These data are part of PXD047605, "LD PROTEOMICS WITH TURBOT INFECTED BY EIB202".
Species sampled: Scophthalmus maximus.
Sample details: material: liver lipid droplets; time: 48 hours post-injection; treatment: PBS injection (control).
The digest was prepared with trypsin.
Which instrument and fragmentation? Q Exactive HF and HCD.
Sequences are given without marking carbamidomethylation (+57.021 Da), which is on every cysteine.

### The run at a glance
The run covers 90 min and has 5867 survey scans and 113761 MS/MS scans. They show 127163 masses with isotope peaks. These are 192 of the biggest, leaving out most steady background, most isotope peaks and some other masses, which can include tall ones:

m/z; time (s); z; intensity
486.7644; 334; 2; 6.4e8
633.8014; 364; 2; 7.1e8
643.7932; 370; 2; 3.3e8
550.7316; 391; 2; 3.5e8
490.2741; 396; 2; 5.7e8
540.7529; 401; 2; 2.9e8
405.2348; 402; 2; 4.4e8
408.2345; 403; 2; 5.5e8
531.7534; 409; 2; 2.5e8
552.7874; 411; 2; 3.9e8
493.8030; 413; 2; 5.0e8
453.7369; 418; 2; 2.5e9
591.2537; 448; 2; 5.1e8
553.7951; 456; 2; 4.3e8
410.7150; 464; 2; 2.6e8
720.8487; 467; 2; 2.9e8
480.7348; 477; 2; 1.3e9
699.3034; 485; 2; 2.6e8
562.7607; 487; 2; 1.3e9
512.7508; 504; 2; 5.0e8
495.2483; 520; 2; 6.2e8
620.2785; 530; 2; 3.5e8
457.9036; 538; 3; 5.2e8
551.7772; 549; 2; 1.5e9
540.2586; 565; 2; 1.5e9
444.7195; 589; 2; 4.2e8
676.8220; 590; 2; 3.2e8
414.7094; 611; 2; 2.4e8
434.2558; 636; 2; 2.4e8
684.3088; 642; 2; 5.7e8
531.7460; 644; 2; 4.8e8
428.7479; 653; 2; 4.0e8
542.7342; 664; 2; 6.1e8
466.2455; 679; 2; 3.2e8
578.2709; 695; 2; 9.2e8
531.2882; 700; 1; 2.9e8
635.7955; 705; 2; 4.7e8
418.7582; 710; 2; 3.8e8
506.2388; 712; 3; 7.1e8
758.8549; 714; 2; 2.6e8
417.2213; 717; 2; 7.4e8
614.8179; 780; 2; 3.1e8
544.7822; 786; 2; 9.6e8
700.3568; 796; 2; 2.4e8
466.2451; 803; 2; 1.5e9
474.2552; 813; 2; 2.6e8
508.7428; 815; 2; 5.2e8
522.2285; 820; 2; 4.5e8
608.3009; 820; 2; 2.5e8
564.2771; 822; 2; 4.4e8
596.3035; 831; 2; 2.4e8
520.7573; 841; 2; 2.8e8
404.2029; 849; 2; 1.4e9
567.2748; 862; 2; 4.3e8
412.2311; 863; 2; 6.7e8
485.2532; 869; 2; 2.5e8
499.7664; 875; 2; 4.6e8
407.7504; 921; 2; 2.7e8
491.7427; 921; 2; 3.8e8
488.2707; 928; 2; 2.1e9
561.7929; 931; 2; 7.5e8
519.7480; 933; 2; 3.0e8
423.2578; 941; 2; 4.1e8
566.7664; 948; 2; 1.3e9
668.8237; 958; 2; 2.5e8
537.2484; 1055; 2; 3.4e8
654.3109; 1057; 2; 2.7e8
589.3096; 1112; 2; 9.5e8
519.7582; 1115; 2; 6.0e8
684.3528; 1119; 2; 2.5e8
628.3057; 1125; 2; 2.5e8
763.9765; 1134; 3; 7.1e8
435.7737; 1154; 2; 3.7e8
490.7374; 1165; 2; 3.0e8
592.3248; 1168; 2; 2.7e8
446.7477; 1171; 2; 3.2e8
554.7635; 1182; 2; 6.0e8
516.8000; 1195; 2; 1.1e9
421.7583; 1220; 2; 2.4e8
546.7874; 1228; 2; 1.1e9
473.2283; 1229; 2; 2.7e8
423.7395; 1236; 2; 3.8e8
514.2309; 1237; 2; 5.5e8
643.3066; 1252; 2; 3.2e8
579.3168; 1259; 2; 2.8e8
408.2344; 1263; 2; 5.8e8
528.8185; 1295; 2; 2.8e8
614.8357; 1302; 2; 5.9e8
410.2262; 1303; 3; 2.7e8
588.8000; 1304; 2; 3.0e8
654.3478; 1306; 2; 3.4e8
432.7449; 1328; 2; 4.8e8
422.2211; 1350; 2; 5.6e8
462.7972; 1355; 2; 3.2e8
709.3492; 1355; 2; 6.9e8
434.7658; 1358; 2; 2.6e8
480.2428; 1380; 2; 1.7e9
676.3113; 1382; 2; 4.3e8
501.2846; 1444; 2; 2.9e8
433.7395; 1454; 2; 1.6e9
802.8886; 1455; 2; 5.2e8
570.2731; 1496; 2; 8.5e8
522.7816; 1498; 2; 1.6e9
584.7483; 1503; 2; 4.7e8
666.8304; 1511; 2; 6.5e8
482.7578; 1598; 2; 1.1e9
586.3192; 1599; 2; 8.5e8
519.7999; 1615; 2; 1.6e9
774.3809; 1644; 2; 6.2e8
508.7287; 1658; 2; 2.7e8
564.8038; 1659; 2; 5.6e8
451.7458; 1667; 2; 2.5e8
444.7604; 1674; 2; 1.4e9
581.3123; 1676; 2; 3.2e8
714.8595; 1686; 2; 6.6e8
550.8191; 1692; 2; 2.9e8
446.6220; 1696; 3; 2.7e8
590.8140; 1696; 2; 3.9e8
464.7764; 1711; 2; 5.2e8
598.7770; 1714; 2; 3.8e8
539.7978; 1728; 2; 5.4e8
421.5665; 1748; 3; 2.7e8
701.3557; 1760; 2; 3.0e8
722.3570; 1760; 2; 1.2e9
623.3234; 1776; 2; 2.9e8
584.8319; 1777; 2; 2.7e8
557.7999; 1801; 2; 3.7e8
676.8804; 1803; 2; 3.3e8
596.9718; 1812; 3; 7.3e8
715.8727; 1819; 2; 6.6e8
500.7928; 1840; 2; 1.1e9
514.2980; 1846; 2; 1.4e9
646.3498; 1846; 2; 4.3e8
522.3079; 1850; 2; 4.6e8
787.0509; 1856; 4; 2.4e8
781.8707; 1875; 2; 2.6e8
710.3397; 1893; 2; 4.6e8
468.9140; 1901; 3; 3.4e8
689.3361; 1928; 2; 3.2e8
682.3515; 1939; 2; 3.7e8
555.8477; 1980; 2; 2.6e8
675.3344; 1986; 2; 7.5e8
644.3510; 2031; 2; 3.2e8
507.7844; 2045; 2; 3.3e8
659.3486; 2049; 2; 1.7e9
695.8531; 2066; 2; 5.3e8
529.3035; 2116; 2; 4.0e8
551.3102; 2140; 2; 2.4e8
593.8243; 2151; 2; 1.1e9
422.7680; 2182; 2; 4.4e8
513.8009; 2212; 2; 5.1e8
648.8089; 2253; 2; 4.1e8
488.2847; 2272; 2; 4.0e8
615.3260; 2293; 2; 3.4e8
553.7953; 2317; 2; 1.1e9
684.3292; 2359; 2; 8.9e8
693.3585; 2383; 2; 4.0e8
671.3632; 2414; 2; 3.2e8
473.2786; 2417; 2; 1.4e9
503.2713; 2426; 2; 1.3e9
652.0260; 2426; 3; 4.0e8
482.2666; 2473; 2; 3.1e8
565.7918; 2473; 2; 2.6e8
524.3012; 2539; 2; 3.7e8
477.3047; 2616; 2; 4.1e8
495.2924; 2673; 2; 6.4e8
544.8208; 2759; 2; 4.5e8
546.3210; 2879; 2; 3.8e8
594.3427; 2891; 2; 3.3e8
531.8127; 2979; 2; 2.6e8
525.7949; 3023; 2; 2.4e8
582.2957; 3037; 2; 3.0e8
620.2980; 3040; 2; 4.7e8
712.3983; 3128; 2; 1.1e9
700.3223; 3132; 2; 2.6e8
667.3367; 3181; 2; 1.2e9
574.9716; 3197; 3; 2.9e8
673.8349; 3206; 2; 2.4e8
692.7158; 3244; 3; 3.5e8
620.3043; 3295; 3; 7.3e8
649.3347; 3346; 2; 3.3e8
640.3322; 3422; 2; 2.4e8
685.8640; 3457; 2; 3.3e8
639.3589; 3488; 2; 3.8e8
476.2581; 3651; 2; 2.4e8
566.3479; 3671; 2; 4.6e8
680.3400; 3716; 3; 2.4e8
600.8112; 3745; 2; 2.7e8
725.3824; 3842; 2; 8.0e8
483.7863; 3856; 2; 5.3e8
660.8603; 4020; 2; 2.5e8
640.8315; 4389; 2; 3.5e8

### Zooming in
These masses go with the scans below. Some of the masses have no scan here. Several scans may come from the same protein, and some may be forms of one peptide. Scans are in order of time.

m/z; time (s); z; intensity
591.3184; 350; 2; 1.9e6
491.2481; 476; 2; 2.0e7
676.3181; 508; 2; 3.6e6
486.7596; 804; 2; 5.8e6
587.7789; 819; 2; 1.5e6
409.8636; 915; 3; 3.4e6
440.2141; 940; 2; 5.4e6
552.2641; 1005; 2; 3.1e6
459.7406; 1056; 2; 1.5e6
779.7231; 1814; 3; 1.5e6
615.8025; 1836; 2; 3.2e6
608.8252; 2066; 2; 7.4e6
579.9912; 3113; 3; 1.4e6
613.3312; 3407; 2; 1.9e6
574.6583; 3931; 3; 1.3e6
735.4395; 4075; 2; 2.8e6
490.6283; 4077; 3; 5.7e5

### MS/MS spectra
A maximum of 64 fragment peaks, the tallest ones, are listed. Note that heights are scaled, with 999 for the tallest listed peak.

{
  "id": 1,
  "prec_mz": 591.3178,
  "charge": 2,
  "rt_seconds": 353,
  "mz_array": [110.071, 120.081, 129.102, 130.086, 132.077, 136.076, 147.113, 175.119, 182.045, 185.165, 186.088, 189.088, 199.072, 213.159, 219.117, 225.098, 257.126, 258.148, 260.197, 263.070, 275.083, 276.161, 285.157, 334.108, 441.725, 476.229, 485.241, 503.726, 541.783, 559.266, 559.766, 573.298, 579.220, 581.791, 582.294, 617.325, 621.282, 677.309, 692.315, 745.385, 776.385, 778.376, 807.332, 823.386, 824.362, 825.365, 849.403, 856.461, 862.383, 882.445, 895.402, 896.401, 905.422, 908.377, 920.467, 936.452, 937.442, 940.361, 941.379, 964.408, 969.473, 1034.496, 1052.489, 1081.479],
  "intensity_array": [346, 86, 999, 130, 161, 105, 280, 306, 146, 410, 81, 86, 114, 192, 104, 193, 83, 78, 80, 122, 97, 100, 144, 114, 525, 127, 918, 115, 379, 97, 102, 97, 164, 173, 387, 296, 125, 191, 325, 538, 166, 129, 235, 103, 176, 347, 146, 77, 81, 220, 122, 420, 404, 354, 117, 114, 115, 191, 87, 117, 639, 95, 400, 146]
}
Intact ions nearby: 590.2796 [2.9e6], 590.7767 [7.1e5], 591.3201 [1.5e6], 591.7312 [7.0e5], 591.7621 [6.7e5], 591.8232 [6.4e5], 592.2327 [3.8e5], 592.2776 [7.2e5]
Peptide: VLSHQEEIAR, 99%
Source protein: B30.2/SPRY domain-containing protein (si:ch211-14a17.10, A0A8D3E3G7)
Fragment ions: imm H 110.071, y(1) 175.119, a(2) 185.165, b(2) 213.159, y(7)²⁺ 441.725, y(8)²⁺ 485.241, y(9)²⁺ 541.783, y(5) 617.325, y(6) 745.385, b(7) 823.386, y(7) 882.445, y(8) 969.473

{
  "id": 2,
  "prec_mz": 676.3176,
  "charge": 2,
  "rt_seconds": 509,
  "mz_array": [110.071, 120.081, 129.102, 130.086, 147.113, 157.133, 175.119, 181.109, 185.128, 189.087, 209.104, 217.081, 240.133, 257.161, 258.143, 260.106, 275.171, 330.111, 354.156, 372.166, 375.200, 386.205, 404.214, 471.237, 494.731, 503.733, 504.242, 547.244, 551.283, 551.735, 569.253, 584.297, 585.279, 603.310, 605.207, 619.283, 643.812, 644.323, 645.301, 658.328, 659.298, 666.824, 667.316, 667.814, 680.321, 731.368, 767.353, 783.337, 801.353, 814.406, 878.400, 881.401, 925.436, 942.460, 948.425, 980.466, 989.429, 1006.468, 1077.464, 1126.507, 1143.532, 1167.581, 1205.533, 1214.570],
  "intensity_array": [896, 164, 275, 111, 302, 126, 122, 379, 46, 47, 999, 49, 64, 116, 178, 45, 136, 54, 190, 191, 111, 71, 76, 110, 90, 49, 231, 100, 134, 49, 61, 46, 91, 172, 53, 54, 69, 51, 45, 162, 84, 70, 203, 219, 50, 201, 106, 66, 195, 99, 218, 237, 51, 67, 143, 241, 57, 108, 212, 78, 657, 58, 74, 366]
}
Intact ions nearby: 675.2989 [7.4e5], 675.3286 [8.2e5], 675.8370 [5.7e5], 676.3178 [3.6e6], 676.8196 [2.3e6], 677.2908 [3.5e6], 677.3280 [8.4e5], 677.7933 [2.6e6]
Peptide: HAYVNSEFEQK, 99%
Source protein: B30.2/SPRY domain-containing protein (si:ch211-14a17.10, A0A8D3E3G7)
Fragment ions: imm H 110.071, imm F 120.081, y(1)-H2O 129.102, y(1)-NH3 130.086, y(1) 147.113, a(2) 181.109, b(2) 209.104, y(2)-H2O 257.161, y(2)-NH3 258.143, y(2) 275.171, b(3)-H2O 354.156, b(3) 372.166, y(3)-H2O 386.205, y(3) 404.214, b(4) 471.237, y(4) 551.283, b(5) 585.279, p-H2O²⁺ 667.316, p-H2O²⁺ M+1 667.814, y(5) 680.321, y(6) 767.353, b(7)-H2O 783.337, b(7) 801.353, y(7) 881.401, b(8) 948.425, y(8) 980.466, b(9) 1077.464, y(9)-NH3 1126.507, y(9) 1143.532, b(10) 1205.533, y(10) 1214.570
Further peaks fit a co-eluting peptide: ESMQM[Oxidation]QVEAER, 2+, precursor 677.29. Ions: y(1) 175.119, b(2) 217.081, y(3) 375.200, y(4) 504.242, y(5) 603.310, y(6) 731.368, y(7) 878.400, y(8) 1006.468

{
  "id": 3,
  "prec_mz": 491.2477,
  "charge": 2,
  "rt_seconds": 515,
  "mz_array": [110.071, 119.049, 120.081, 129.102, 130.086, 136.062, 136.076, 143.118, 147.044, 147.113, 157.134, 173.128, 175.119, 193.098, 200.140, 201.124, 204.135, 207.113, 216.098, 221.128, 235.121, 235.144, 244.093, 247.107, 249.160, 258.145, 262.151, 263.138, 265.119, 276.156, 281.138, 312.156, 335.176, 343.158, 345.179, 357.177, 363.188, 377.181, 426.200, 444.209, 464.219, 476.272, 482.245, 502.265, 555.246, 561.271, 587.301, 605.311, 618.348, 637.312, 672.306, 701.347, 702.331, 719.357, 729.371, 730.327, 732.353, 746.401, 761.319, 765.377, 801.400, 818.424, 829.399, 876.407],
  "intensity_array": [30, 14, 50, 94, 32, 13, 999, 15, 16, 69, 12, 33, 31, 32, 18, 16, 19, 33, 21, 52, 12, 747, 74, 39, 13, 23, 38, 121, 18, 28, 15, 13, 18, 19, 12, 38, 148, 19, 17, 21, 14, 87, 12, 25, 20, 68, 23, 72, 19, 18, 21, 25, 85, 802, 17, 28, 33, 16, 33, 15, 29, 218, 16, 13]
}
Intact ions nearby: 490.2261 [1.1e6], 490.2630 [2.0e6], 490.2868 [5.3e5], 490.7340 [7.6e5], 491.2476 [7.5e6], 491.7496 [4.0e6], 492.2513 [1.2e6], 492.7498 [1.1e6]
Peptide: YVNELSEK, 99%
Source protein: B30.2/SPRY domain-containing protein (si:ch211-14a17.10, A0A8D3E3G7)
Fragment ions: y(1)-H2O 129.102, y(1)-NH3 130.086, imm Y 136.076, y(1) 147.113, internal-LS-CO 173.128, internal-LS 201.124, internal-NE-CO 216.098, a(2) 235.144, internal-NE 244.093, y(2)-H2O 258.145, b(2) 263.138, y(2) 276.156, internal-VNE 343.158, y(3)-H2O 345.179, internal-NEL 357.177, y(3) 363.188, b(3) 377.181, internal-NELS 444.209, y(4) 476.272, p-H2O²⁺ 482.245, y(5)-H2O 587.301, y(5) 605.311, y(6)-H2O 701.347, y(6)-NH3 702.331, y(6) 719.357, y(7)-NH3 801.400, y(7) 818.424

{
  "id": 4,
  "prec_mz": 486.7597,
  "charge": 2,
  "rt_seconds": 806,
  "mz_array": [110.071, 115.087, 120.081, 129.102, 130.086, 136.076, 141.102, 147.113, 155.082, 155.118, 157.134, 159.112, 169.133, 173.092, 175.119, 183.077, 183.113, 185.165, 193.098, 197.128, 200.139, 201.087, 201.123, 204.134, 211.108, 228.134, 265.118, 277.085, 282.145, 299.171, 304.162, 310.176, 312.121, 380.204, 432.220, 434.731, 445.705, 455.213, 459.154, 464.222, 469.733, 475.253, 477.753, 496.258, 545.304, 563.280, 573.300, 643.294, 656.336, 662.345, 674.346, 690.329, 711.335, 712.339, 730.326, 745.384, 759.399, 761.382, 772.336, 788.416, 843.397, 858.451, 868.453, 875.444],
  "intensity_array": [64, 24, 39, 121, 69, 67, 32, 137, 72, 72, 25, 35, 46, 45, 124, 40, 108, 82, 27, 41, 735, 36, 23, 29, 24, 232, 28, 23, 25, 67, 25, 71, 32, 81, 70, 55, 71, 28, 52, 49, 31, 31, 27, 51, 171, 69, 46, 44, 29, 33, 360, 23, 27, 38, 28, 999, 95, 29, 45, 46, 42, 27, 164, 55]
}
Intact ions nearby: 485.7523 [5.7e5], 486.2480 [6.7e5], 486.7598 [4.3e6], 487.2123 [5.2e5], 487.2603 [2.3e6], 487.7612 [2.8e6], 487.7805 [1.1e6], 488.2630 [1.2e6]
Peptide: NLAELQER, 99%
Source protein: B30.2/SPRY domain-containing protein (si:ch211-14a17.10, A0A8D3E3G7)
Fragment ions: internal-AE-CO 173.092, y(1) 175.119, internal-AE-H2O 183.077, a(2) 200.139, internal-AE 201.087, b(2)-NH3 211.108, b(2) 228.134, b(3)-NH3 282.145, b(3) 299.171, y(2) 304.162, y(3) 432.220, p-H2O²⁺ 477.753, y(4) 545.304, y(5)-H2O 656.336, y(5) 674.346, y(6) 745.384

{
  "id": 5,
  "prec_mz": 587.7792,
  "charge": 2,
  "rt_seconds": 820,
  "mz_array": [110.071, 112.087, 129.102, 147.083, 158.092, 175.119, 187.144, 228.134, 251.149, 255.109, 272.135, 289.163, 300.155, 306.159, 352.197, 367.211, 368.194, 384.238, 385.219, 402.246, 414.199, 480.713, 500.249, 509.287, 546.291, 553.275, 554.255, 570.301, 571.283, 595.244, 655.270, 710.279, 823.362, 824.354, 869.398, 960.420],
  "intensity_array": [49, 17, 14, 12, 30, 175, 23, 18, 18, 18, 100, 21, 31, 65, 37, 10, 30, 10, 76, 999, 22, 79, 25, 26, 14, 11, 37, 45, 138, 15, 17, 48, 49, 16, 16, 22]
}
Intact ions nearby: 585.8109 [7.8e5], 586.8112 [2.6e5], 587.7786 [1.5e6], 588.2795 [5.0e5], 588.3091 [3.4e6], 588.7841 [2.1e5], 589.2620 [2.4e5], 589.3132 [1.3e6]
Peptide: TLHLDSSDMR, 99%
Source protein: B30.2/SPRY domain-containing protein (si:ch211-14a17.10, A0A8D3E3G7)
Fragment ions: imm H 110.071, imm R-NH3 112.087, y(1)-NH3 158.092, y(1) 175.119, a(2) 187.144, y(2) 306.159, b(3) 352.197, y(8)²⁺ 480.713, y(5) 595.244, y(6) 710.279, y(7) 823.362, b(8) 869.398, y(8) 960.420

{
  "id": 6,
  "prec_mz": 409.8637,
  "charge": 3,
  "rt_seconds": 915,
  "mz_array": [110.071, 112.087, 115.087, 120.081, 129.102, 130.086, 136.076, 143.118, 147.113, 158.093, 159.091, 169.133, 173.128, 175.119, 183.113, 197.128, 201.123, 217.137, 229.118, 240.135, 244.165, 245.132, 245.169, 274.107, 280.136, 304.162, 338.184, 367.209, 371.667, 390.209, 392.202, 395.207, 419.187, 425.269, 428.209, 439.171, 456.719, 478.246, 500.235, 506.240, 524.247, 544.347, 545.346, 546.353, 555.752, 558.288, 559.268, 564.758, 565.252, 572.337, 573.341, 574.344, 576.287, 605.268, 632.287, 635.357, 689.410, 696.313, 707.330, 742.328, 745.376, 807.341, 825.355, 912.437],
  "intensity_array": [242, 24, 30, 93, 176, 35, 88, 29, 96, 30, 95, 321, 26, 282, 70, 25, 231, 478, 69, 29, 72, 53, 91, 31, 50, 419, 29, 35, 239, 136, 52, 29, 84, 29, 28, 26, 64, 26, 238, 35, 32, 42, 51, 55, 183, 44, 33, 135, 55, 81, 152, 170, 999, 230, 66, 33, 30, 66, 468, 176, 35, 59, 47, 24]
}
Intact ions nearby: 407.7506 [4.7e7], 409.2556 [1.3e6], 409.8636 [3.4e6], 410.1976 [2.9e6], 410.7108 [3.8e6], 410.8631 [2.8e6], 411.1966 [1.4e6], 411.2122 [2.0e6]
Peptide: VESGLHWDER, 99%
Source protein: B30.2/SPRY domain-containing protein (si:ch211-14a17.10, A0A8D3E3G7)
Fragment ions: imm H 110.071, imm R-NH3 112.087, y(1)-NH3 158.093, imm W 159.091, y(1) 175.119, a(2) 201.123, b(2) 229.118, y(2) 304.162, y(5)²⁺ 371.667, internal-SGLH 395.207, y(3) 419.187, y(6)²⁺ 428.209, internal-HWD 439.171, y(7)²⁺ 456.719, y(8)²⁺ 500.235, y(9)-H2O²⁺ 555.752, y(9)²⁺ 564.758, y(4) 605.268, y(5) 742.328, y(7) 912.437

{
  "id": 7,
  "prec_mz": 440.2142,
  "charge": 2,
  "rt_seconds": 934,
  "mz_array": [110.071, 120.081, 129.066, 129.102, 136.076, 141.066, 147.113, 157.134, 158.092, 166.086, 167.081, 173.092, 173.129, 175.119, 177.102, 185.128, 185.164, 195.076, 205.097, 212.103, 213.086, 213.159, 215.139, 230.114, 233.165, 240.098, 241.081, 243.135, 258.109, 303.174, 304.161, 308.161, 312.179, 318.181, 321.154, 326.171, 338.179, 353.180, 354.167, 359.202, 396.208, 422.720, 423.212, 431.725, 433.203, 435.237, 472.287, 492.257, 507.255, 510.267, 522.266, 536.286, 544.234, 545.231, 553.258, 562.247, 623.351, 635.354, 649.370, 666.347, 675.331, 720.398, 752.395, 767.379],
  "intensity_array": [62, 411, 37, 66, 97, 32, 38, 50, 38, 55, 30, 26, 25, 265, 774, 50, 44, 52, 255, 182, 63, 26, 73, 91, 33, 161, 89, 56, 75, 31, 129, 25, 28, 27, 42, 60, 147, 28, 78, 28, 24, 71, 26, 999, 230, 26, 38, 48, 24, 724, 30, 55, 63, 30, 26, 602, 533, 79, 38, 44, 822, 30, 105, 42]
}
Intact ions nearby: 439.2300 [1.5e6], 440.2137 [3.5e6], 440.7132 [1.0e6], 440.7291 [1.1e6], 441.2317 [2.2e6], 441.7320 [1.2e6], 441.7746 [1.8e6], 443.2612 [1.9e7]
Peptide: GFLEEER, 99%
Source protein: B30.2/SPRY domain-containing protein (si:ch211-14a17.10, A0A8D3E3G7)
Fragment ions: imm F 120.081, y(1)-NH3 158.092, y(1) 175.119, a(2) 177.102, b(2) 205.097, internal-LE-CO 215.139, internal-LE 243.135, y(2) 304.161, b(3) 318.181, y(3) 433.203, y(4)-H2O 544.234, y(4) 562.247, y(5) 675.331
Further peaks fit a co-eluting peptide: GTALTLM[Oxidation]R, 2+, precursor 439.74. Ions: b(3) 230.114, y(3) 435.237, y(4) 536.286, y(5) 649.370

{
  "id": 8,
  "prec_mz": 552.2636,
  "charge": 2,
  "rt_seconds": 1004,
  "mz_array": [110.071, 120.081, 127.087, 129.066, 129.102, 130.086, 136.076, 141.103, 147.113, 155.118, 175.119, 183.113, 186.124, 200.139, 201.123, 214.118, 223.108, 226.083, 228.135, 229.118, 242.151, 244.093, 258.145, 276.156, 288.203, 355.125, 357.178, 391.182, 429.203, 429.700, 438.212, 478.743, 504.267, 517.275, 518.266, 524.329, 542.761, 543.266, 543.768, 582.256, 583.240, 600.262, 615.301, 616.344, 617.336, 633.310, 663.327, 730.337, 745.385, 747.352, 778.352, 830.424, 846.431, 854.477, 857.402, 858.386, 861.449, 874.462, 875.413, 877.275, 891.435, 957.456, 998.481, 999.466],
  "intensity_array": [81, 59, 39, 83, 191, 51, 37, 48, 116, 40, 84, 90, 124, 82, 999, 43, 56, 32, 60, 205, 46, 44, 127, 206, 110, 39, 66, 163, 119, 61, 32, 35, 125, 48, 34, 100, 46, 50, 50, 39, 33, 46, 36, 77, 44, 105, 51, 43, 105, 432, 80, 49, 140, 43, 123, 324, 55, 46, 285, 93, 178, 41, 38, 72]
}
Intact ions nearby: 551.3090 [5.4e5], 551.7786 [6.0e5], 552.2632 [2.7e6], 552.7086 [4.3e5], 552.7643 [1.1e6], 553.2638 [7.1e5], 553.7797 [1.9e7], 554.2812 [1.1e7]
Peptide: DLQNELDEK, 99%
Source protein: B30.2/SPRY domain-containing protein (si:ch211-14a17.10, A0A8D3E3G7)
Fragment ions: y(1)-H2O 129.102, y(1)-NH3 130.086, y(1) 147.113, a(2) 201.123, internal-NE-H2O 226.083, b(2) 229.118, internal-LQ 242.151, internal-NE 244.093, y(2)-H2O 258.145, y(2) 276.156, b(3) 357.178, y(3) 391.182, y(7)-H2O²⁺ 429.203, y(7)-NH3²⁺ 429.700, y(7)²⁺ 438.212, y(4) 504.267, b(5)-H2O 582.256, b(5)-NH3 583.240, b(5) 600.262, y(5)-H2O 615.301, y(5) 633.310, y(6) 747.352, y(7)-H2O 857.402, y(7)-NH3 858.386, y(7) 875.413

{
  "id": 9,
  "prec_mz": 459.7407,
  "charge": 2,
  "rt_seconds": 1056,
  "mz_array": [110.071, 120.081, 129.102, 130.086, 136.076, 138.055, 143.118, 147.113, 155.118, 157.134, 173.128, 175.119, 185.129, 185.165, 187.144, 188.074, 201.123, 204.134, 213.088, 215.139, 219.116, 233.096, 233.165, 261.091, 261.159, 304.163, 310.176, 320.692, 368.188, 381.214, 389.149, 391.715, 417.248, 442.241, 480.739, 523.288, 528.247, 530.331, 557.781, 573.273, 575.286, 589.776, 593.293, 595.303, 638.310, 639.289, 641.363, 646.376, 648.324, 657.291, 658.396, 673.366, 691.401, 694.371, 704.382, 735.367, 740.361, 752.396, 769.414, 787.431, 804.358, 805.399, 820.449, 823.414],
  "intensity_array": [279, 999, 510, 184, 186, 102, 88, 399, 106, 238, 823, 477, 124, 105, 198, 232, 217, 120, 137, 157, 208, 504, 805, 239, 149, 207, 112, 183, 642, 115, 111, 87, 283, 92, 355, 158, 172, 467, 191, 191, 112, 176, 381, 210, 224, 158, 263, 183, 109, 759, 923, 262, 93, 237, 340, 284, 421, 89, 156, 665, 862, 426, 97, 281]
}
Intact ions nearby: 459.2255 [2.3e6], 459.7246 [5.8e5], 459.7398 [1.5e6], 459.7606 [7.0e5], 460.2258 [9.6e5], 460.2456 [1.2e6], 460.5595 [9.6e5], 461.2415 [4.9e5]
Peptide: MEQLLER, 99%
Source protein: B30.2/SPRY domain-containing protein (si:ch211-14a17.10, A0A8D3E3G7)
Fragment ions: y(1) 175.119, a(2) 233.096, b(2) 261.091, y(2) 304.163, y(5)-H2O²⁺ 320.692, b(3) 389.149, y(3) 417.248, y(4) 530.331, y(5)-NH3 641.363, y(6)-H2O 769.414, y(6) 787.431

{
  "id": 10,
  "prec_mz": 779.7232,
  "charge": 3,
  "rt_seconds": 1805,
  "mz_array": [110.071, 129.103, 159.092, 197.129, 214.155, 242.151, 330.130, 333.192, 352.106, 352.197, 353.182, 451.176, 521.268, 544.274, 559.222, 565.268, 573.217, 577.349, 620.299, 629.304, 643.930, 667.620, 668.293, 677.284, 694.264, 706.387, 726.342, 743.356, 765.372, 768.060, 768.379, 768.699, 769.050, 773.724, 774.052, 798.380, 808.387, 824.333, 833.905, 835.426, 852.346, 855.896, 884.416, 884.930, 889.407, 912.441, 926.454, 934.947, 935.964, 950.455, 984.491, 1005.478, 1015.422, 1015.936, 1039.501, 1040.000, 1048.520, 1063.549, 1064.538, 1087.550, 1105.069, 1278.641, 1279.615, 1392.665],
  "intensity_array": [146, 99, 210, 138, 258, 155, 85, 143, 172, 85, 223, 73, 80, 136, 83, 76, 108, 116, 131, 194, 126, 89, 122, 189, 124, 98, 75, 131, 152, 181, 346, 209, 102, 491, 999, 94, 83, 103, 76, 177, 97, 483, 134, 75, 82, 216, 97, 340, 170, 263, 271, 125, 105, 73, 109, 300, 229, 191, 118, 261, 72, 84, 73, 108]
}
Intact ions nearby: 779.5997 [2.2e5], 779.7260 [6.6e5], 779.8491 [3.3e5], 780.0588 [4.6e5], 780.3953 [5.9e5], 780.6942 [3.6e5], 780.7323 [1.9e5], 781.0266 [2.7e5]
Peptide: QLQVTTHHNSQLDEEAFALR, 99%
Source protein: B30.2/SPRY domain-containing protein (si:ch211-14a17.10, A0A8D3E3G7)
Fragment ions: imm H 110.071, a(2) 214.155, b(2) 242.151, internal-EEA 330.130, b(3)-H2O 352.197, b(3)-NH3 353.182, b(9)-H2O²⁺ 521.268, b(10)-NH3²⁺ 565.268, y(5) 577.349, b(11)-NH3²⁺ 629.304, y(6) 706.387, b(13)-NH3²⁺ 743.356, y(13)²⁺ 765.372, p-H2O³⁺ 773.724, p-NH3³⁺ 774.052, y(14)²⁺ 833.905, y(7) 835.426, y(15)²⁺ 884.416, y(16)²⁺ 934.947, y(8) 950.455, y(17)²⁺ 984.491, y(18)-H2O²⁺ 1039.501, y(18)-NH3²⁺ 1040.000, y(18)²⁺ 1048.520, y(9) 1063.549, y(19)²⁺ 1105.069, y(11) 1278.641, y(12) 1392.665

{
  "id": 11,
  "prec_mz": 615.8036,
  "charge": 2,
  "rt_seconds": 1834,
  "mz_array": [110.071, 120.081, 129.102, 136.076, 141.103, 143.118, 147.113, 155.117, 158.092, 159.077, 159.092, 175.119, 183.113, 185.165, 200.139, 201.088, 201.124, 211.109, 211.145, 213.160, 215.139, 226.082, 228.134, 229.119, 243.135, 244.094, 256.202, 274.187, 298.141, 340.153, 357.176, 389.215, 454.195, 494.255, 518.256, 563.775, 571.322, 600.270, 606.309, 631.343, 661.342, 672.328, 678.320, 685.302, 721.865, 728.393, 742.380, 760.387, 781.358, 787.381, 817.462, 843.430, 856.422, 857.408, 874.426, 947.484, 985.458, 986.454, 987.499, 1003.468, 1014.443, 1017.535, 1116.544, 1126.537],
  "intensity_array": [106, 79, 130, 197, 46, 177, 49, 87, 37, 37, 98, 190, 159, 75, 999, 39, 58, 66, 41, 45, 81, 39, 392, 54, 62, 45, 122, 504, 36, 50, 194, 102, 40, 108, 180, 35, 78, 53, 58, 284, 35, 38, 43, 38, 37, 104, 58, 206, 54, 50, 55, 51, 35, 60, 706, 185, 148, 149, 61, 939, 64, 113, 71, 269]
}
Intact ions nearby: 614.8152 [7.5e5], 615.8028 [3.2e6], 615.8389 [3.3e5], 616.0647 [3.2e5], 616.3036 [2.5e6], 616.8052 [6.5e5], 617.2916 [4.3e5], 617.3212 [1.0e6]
Peptide: NLENELEDVR, 99%
Source protein: B30.2/SPRY domain-containing protein (si:ch211-14a17.10, A0A8D3E3G7)
Fragment ions: y(1)-NH3 158.092, y(1) 175.119, a(2) 200.139, b(2)-NH3 211.109, internal-LE-CO 215.139, internal-EN-H2O 226.082, b(2) 228.134, internal-LE 243.135, internal-EN 244.094, y(2) 274.187, b(3)-NH3 340.153, b(3) 357.176, y(3) 389.215, b(4)-NH3 454.195, y(4) 518.256, y(5) 631.343, y(6)-H2O 742.380, y(6) 760.387, y(7)-H2O 856.422, y(7)-NH3 857.408, y(7) 874.426, y(8)-H2O 985.458, y(8)-H2O M+1 986.454, y(8) 1003.468, y(9) 1116.544

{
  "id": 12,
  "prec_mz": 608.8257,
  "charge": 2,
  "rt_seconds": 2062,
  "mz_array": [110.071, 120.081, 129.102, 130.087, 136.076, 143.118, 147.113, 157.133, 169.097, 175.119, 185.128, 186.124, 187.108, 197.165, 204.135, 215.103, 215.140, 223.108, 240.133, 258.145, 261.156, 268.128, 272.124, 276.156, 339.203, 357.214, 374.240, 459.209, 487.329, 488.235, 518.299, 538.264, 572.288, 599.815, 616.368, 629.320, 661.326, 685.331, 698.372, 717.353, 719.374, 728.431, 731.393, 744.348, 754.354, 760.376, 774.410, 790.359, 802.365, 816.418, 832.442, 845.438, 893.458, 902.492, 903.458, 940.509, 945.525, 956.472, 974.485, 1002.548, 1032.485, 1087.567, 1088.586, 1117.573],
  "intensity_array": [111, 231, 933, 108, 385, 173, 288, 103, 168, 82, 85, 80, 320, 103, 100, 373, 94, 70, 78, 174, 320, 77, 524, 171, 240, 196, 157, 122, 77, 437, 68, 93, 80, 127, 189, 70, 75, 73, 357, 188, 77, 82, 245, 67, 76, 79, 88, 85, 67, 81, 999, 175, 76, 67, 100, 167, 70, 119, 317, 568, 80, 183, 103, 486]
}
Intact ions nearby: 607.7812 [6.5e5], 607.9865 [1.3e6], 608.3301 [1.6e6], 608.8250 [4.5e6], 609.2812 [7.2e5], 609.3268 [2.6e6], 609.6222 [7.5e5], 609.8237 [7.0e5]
Peptide: VDGLTDELINK, 99%
Source protein: B30.2/SPRY domain-containing protein (si:ch211-14a17.10, A0A8D3E3G7)
Fragment ions: y(1)-H2O 129.102, y(1)-NH3 130.087, y(1) 147.113, a(2) 187.108, b(2) 215.103, internal-LT 215.140, y(2) 261.156, b(3) 272.124, y(3)-NH3 357.214, y(3) 374.240, internal-LTDE 459.209, y(4) 487.329, p-H2O²⁺ 599.815, y(5) 616.368, y(6) 731.393, y(7) 832.442, y(8) 945.525, y(9) 1002.548, y(10) 1117.573

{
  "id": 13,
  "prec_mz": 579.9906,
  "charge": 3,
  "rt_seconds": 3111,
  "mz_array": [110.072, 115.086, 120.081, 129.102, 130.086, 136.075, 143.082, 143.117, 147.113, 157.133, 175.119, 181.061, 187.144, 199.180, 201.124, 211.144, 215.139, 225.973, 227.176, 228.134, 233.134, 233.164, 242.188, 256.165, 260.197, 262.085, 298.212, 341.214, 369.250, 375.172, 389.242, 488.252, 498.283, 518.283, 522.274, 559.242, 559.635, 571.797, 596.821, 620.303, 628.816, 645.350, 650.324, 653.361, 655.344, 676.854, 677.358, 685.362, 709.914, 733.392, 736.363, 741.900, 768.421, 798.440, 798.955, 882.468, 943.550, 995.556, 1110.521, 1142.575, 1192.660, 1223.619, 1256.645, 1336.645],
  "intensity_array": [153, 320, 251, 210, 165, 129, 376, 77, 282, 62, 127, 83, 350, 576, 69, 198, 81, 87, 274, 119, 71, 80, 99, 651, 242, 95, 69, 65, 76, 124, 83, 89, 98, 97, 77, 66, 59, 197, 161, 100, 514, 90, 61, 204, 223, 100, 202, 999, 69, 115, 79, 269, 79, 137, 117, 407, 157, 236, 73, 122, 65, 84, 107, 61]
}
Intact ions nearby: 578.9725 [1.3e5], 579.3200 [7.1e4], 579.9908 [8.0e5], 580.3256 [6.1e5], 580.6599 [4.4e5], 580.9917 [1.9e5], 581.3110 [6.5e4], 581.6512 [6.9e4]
Peptide: AALILNM[Oxidation]INLHEELK, 99%
Source protein: B30.2/SPRY domain-containing protein (si:ch211-14a17.10, A0A8D3E3G7)
Fragment ions: imm H 110.072, a(2) 115.086, y(1)-H2O 129.102, y(1)-NH3 130.086, b(2) 143.082, y(1) 147.113, internal-LI-CO 199.180, internal-LI 227.176, internal-LN 228.134, y(2)-H2O 242.188, b(3) 256.165, y(2) 260.197, internal-NM[Oxidation] 262.085, internal-ALI 298.212, b(4) 369.250, internal-LNM[Oxidation] 375.172, y(3) 389.242, internal-ILNM[Oxidation] 488.252, y(8)²⁺ 498.283, y(4) 518.283, y(9)²⁺ 571.797, y(10)-CH4SO²⁺ 596.821, y(10)-NH3²⁺ 620.303, y(10)²⁺ 628.816, y(11)-CH4SO²⁺ 653.361, y(5) 655.344, y(11)-NH3²⁺ 676.854, y(11)²⁺ 685.362, y(12)-NH3²⁺ 733.392, y(12)²⁺ 741.900, y(6) 768.421, y(13)²⁺ 798.440, y(7) 882.468, y(8) 995.556, y(9) 1142.575, y(10) 1256.645

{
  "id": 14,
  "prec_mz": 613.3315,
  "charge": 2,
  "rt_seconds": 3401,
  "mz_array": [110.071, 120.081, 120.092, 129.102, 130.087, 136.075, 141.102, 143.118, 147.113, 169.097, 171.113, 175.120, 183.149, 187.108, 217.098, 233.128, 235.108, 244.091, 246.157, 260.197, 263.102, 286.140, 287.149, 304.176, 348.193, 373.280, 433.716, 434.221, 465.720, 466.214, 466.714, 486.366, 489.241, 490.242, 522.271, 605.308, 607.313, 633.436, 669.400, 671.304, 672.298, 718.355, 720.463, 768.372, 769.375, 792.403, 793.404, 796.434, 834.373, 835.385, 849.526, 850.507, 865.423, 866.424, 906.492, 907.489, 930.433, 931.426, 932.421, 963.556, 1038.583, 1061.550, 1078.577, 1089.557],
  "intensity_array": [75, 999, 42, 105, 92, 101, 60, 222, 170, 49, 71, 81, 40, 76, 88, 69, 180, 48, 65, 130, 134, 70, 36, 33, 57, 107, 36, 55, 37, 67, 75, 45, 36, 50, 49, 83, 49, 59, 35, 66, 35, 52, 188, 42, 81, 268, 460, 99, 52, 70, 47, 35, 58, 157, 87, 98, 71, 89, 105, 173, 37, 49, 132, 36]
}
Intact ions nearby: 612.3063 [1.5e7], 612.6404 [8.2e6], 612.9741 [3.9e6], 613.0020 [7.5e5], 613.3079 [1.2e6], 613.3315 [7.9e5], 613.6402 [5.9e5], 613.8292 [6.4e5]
Peptide: FDNESFLILK, 90%
Source protein: B30.2/SPRY domain-containing protein (si:ch211-14a17.10, A0A8D3E3G7)
Fragment ions: imm F 120.081, y(1)-H2O 129.102, y(1)-NH3 130.087, y(1) 147.113, a(2) 235.108, y(2) 260.197, b(2) 263.102, internal-SFL 348.193, y(3) 373.280, y(4) 486.366, y(5) 633.436, y(6) 720.463, y(8) 963.556, y(9) 1078.577

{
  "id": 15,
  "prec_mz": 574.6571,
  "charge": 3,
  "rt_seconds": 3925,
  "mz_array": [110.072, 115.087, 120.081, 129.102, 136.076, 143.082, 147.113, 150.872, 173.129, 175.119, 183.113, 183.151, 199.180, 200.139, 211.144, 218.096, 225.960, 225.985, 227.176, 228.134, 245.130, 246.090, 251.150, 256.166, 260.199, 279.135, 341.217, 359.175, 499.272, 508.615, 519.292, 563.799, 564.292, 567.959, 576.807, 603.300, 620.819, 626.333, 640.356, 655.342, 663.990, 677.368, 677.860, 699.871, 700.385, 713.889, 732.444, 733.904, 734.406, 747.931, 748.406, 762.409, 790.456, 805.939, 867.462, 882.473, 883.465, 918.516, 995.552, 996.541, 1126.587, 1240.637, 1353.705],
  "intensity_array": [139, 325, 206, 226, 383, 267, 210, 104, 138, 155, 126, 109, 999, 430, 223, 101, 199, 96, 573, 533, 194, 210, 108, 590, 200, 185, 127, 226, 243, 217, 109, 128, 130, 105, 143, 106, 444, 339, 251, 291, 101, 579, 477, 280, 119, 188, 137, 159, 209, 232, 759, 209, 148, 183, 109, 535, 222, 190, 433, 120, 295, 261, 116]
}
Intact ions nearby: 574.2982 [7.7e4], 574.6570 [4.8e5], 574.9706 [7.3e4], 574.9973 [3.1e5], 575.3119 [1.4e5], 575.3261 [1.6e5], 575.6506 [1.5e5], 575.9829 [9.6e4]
Against scan 13, the neutral mass is about 16.00 Da lighter. Recurring here: that scan's b(2), b(3), y(1), y(2), y(5), y(7) and y(8). Moved by the same mass, divided by the ion's charge: scan 13's y(9) to 1126.587, y(9)²⁺ to 563.799, y(10) to 1240.637, y(10)²⁺ to 620.819, y(11)²⁺ to 677.368.
Peptide: AALILNMINLHEELK, 99%
Source protein: B30.2/SPRY domain-containing protein (si:ch211-14a17.10, A0A8D3E3G7)
Fragment ions: imm H 110.072, a(2) 115.087, y(1)-H2O 129.102, b(2) 143.082, y(1) 147.113, b(3) 256.166, y(2) 260.199, internal-ILN 341.217, internal-LNM 359.175, y(9)²⁺ 563.799, y(10)²⁺ 620.819, y(5) 655.342, y(11)²⁺ 677.368, y(12)²⁺ 733.904, y(12)²⁺ M+1 734.406, y(13)²⁺ 790.456, y(7) 882.473, y(8) 995.552, y(9) 1126.587, y(10) 1240.637, y(11) 1353.705

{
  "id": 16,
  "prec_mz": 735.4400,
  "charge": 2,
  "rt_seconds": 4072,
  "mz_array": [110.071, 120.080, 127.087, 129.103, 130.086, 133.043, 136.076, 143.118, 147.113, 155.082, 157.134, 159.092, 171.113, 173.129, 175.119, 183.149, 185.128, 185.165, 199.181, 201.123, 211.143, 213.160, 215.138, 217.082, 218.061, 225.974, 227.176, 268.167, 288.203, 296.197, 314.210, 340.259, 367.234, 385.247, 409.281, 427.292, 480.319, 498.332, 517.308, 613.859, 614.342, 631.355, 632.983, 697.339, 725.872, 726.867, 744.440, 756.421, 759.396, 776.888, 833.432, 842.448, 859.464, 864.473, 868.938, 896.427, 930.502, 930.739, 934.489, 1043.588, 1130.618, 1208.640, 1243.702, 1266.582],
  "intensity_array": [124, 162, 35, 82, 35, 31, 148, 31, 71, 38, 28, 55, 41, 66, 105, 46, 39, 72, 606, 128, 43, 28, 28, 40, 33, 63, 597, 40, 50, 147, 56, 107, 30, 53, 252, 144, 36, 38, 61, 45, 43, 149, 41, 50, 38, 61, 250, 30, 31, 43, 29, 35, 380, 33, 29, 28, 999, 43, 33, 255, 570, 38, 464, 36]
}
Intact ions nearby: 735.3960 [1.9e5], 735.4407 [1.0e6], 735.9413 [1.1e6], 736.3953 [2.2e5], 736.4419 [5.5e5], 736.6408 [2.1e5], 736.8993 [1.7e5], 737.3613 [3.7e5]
Peptide: LILSIADLNTQLR, 99%
Source protein: B30.2/SPRY domain-containing protein (si:ch211-14a17.10, A0A8D3E3G7)
Fragment ions: internal-IA-CO 157.134, internal-LS-CO 173.129, y(1) 175.119, internal-IA 185.128, a(2) 199.181, internal-LS 201.123, b(2) 227.176, y(2) 288.203, internal-ILS-H2O 296.197, internal-ILS 314.210, b(3) 340.259, internal-LSIA 385.247, b(4)-H2O 409.281, b(4) 427.292, y(4) 517.308, y(5) 631.355, y(6) 744.440, y(7) 859.464, y(8) 930.502, y(9) 1043.588, y(10) 1130.618, y(11) 1243.702

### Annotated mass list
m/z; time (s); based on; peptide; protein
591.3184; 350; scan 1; VLSHQEEIAR; si:ch211-14a17.10
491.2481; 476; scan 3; YVNELSEK; si:ch211-14a17.10
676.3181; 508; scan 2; HAYVNSEFEQK; si:ch211-14a17.10
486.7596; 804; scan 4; NLAELQER; si:ch211-14a17.10
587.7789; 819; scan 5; TLHLDSSDMR; si:ch211-14a17.10
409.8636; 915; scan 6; VESGLHWDER; si:ch211-14a17.10
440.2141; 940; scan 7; GFLEEER; si:ch211-14a17.10
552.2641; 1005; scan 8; DLQNELDEK; si:ch211-14a17.10
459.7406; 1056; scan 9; MEQLLER; si:ch211-14a17.10
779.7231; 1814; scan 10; QLQVTTHHNSQLDEEAFALR; si:ch211-14a17.10
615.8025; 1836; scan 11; NLENELEDVR; si:ch211-14a17.10
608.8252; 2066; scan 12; VDGLTDELINK; si:ch211-14a17.10
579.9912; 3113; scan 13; AALILNM[Oxidation]INLHEELK; si:ch211-14a17.10
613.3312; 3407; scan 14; FDNESFLILK; si:ch211-14a17.10
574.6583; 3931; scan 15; AALILNMINLHEELK; si:ch211-14a17.10
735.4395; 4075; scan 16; LILSIADLNTQLR; si:ch211-14a17.10
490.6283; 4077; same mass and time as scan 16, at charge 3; LILSIADLNTQLR; si:ch211-14a17.10

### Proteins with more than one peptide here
- Scans 1, 2, 3, 4, 5, 6, 7, 8, 9, 10, 11, 12, 13, 14, 15 and 16: 15 peptides of B30.2/SPRY domain-containing protein (si:ch211-14a17.10, A0A8D3E3G7). These scans cover residues 120-139, 169-185, 263-272, 389-395, 485-495, 507-521, 600-610, 661-668, 675-687, 748-756, 882-891, 909-918, 925-934 and 966-973 of its 1369 residues.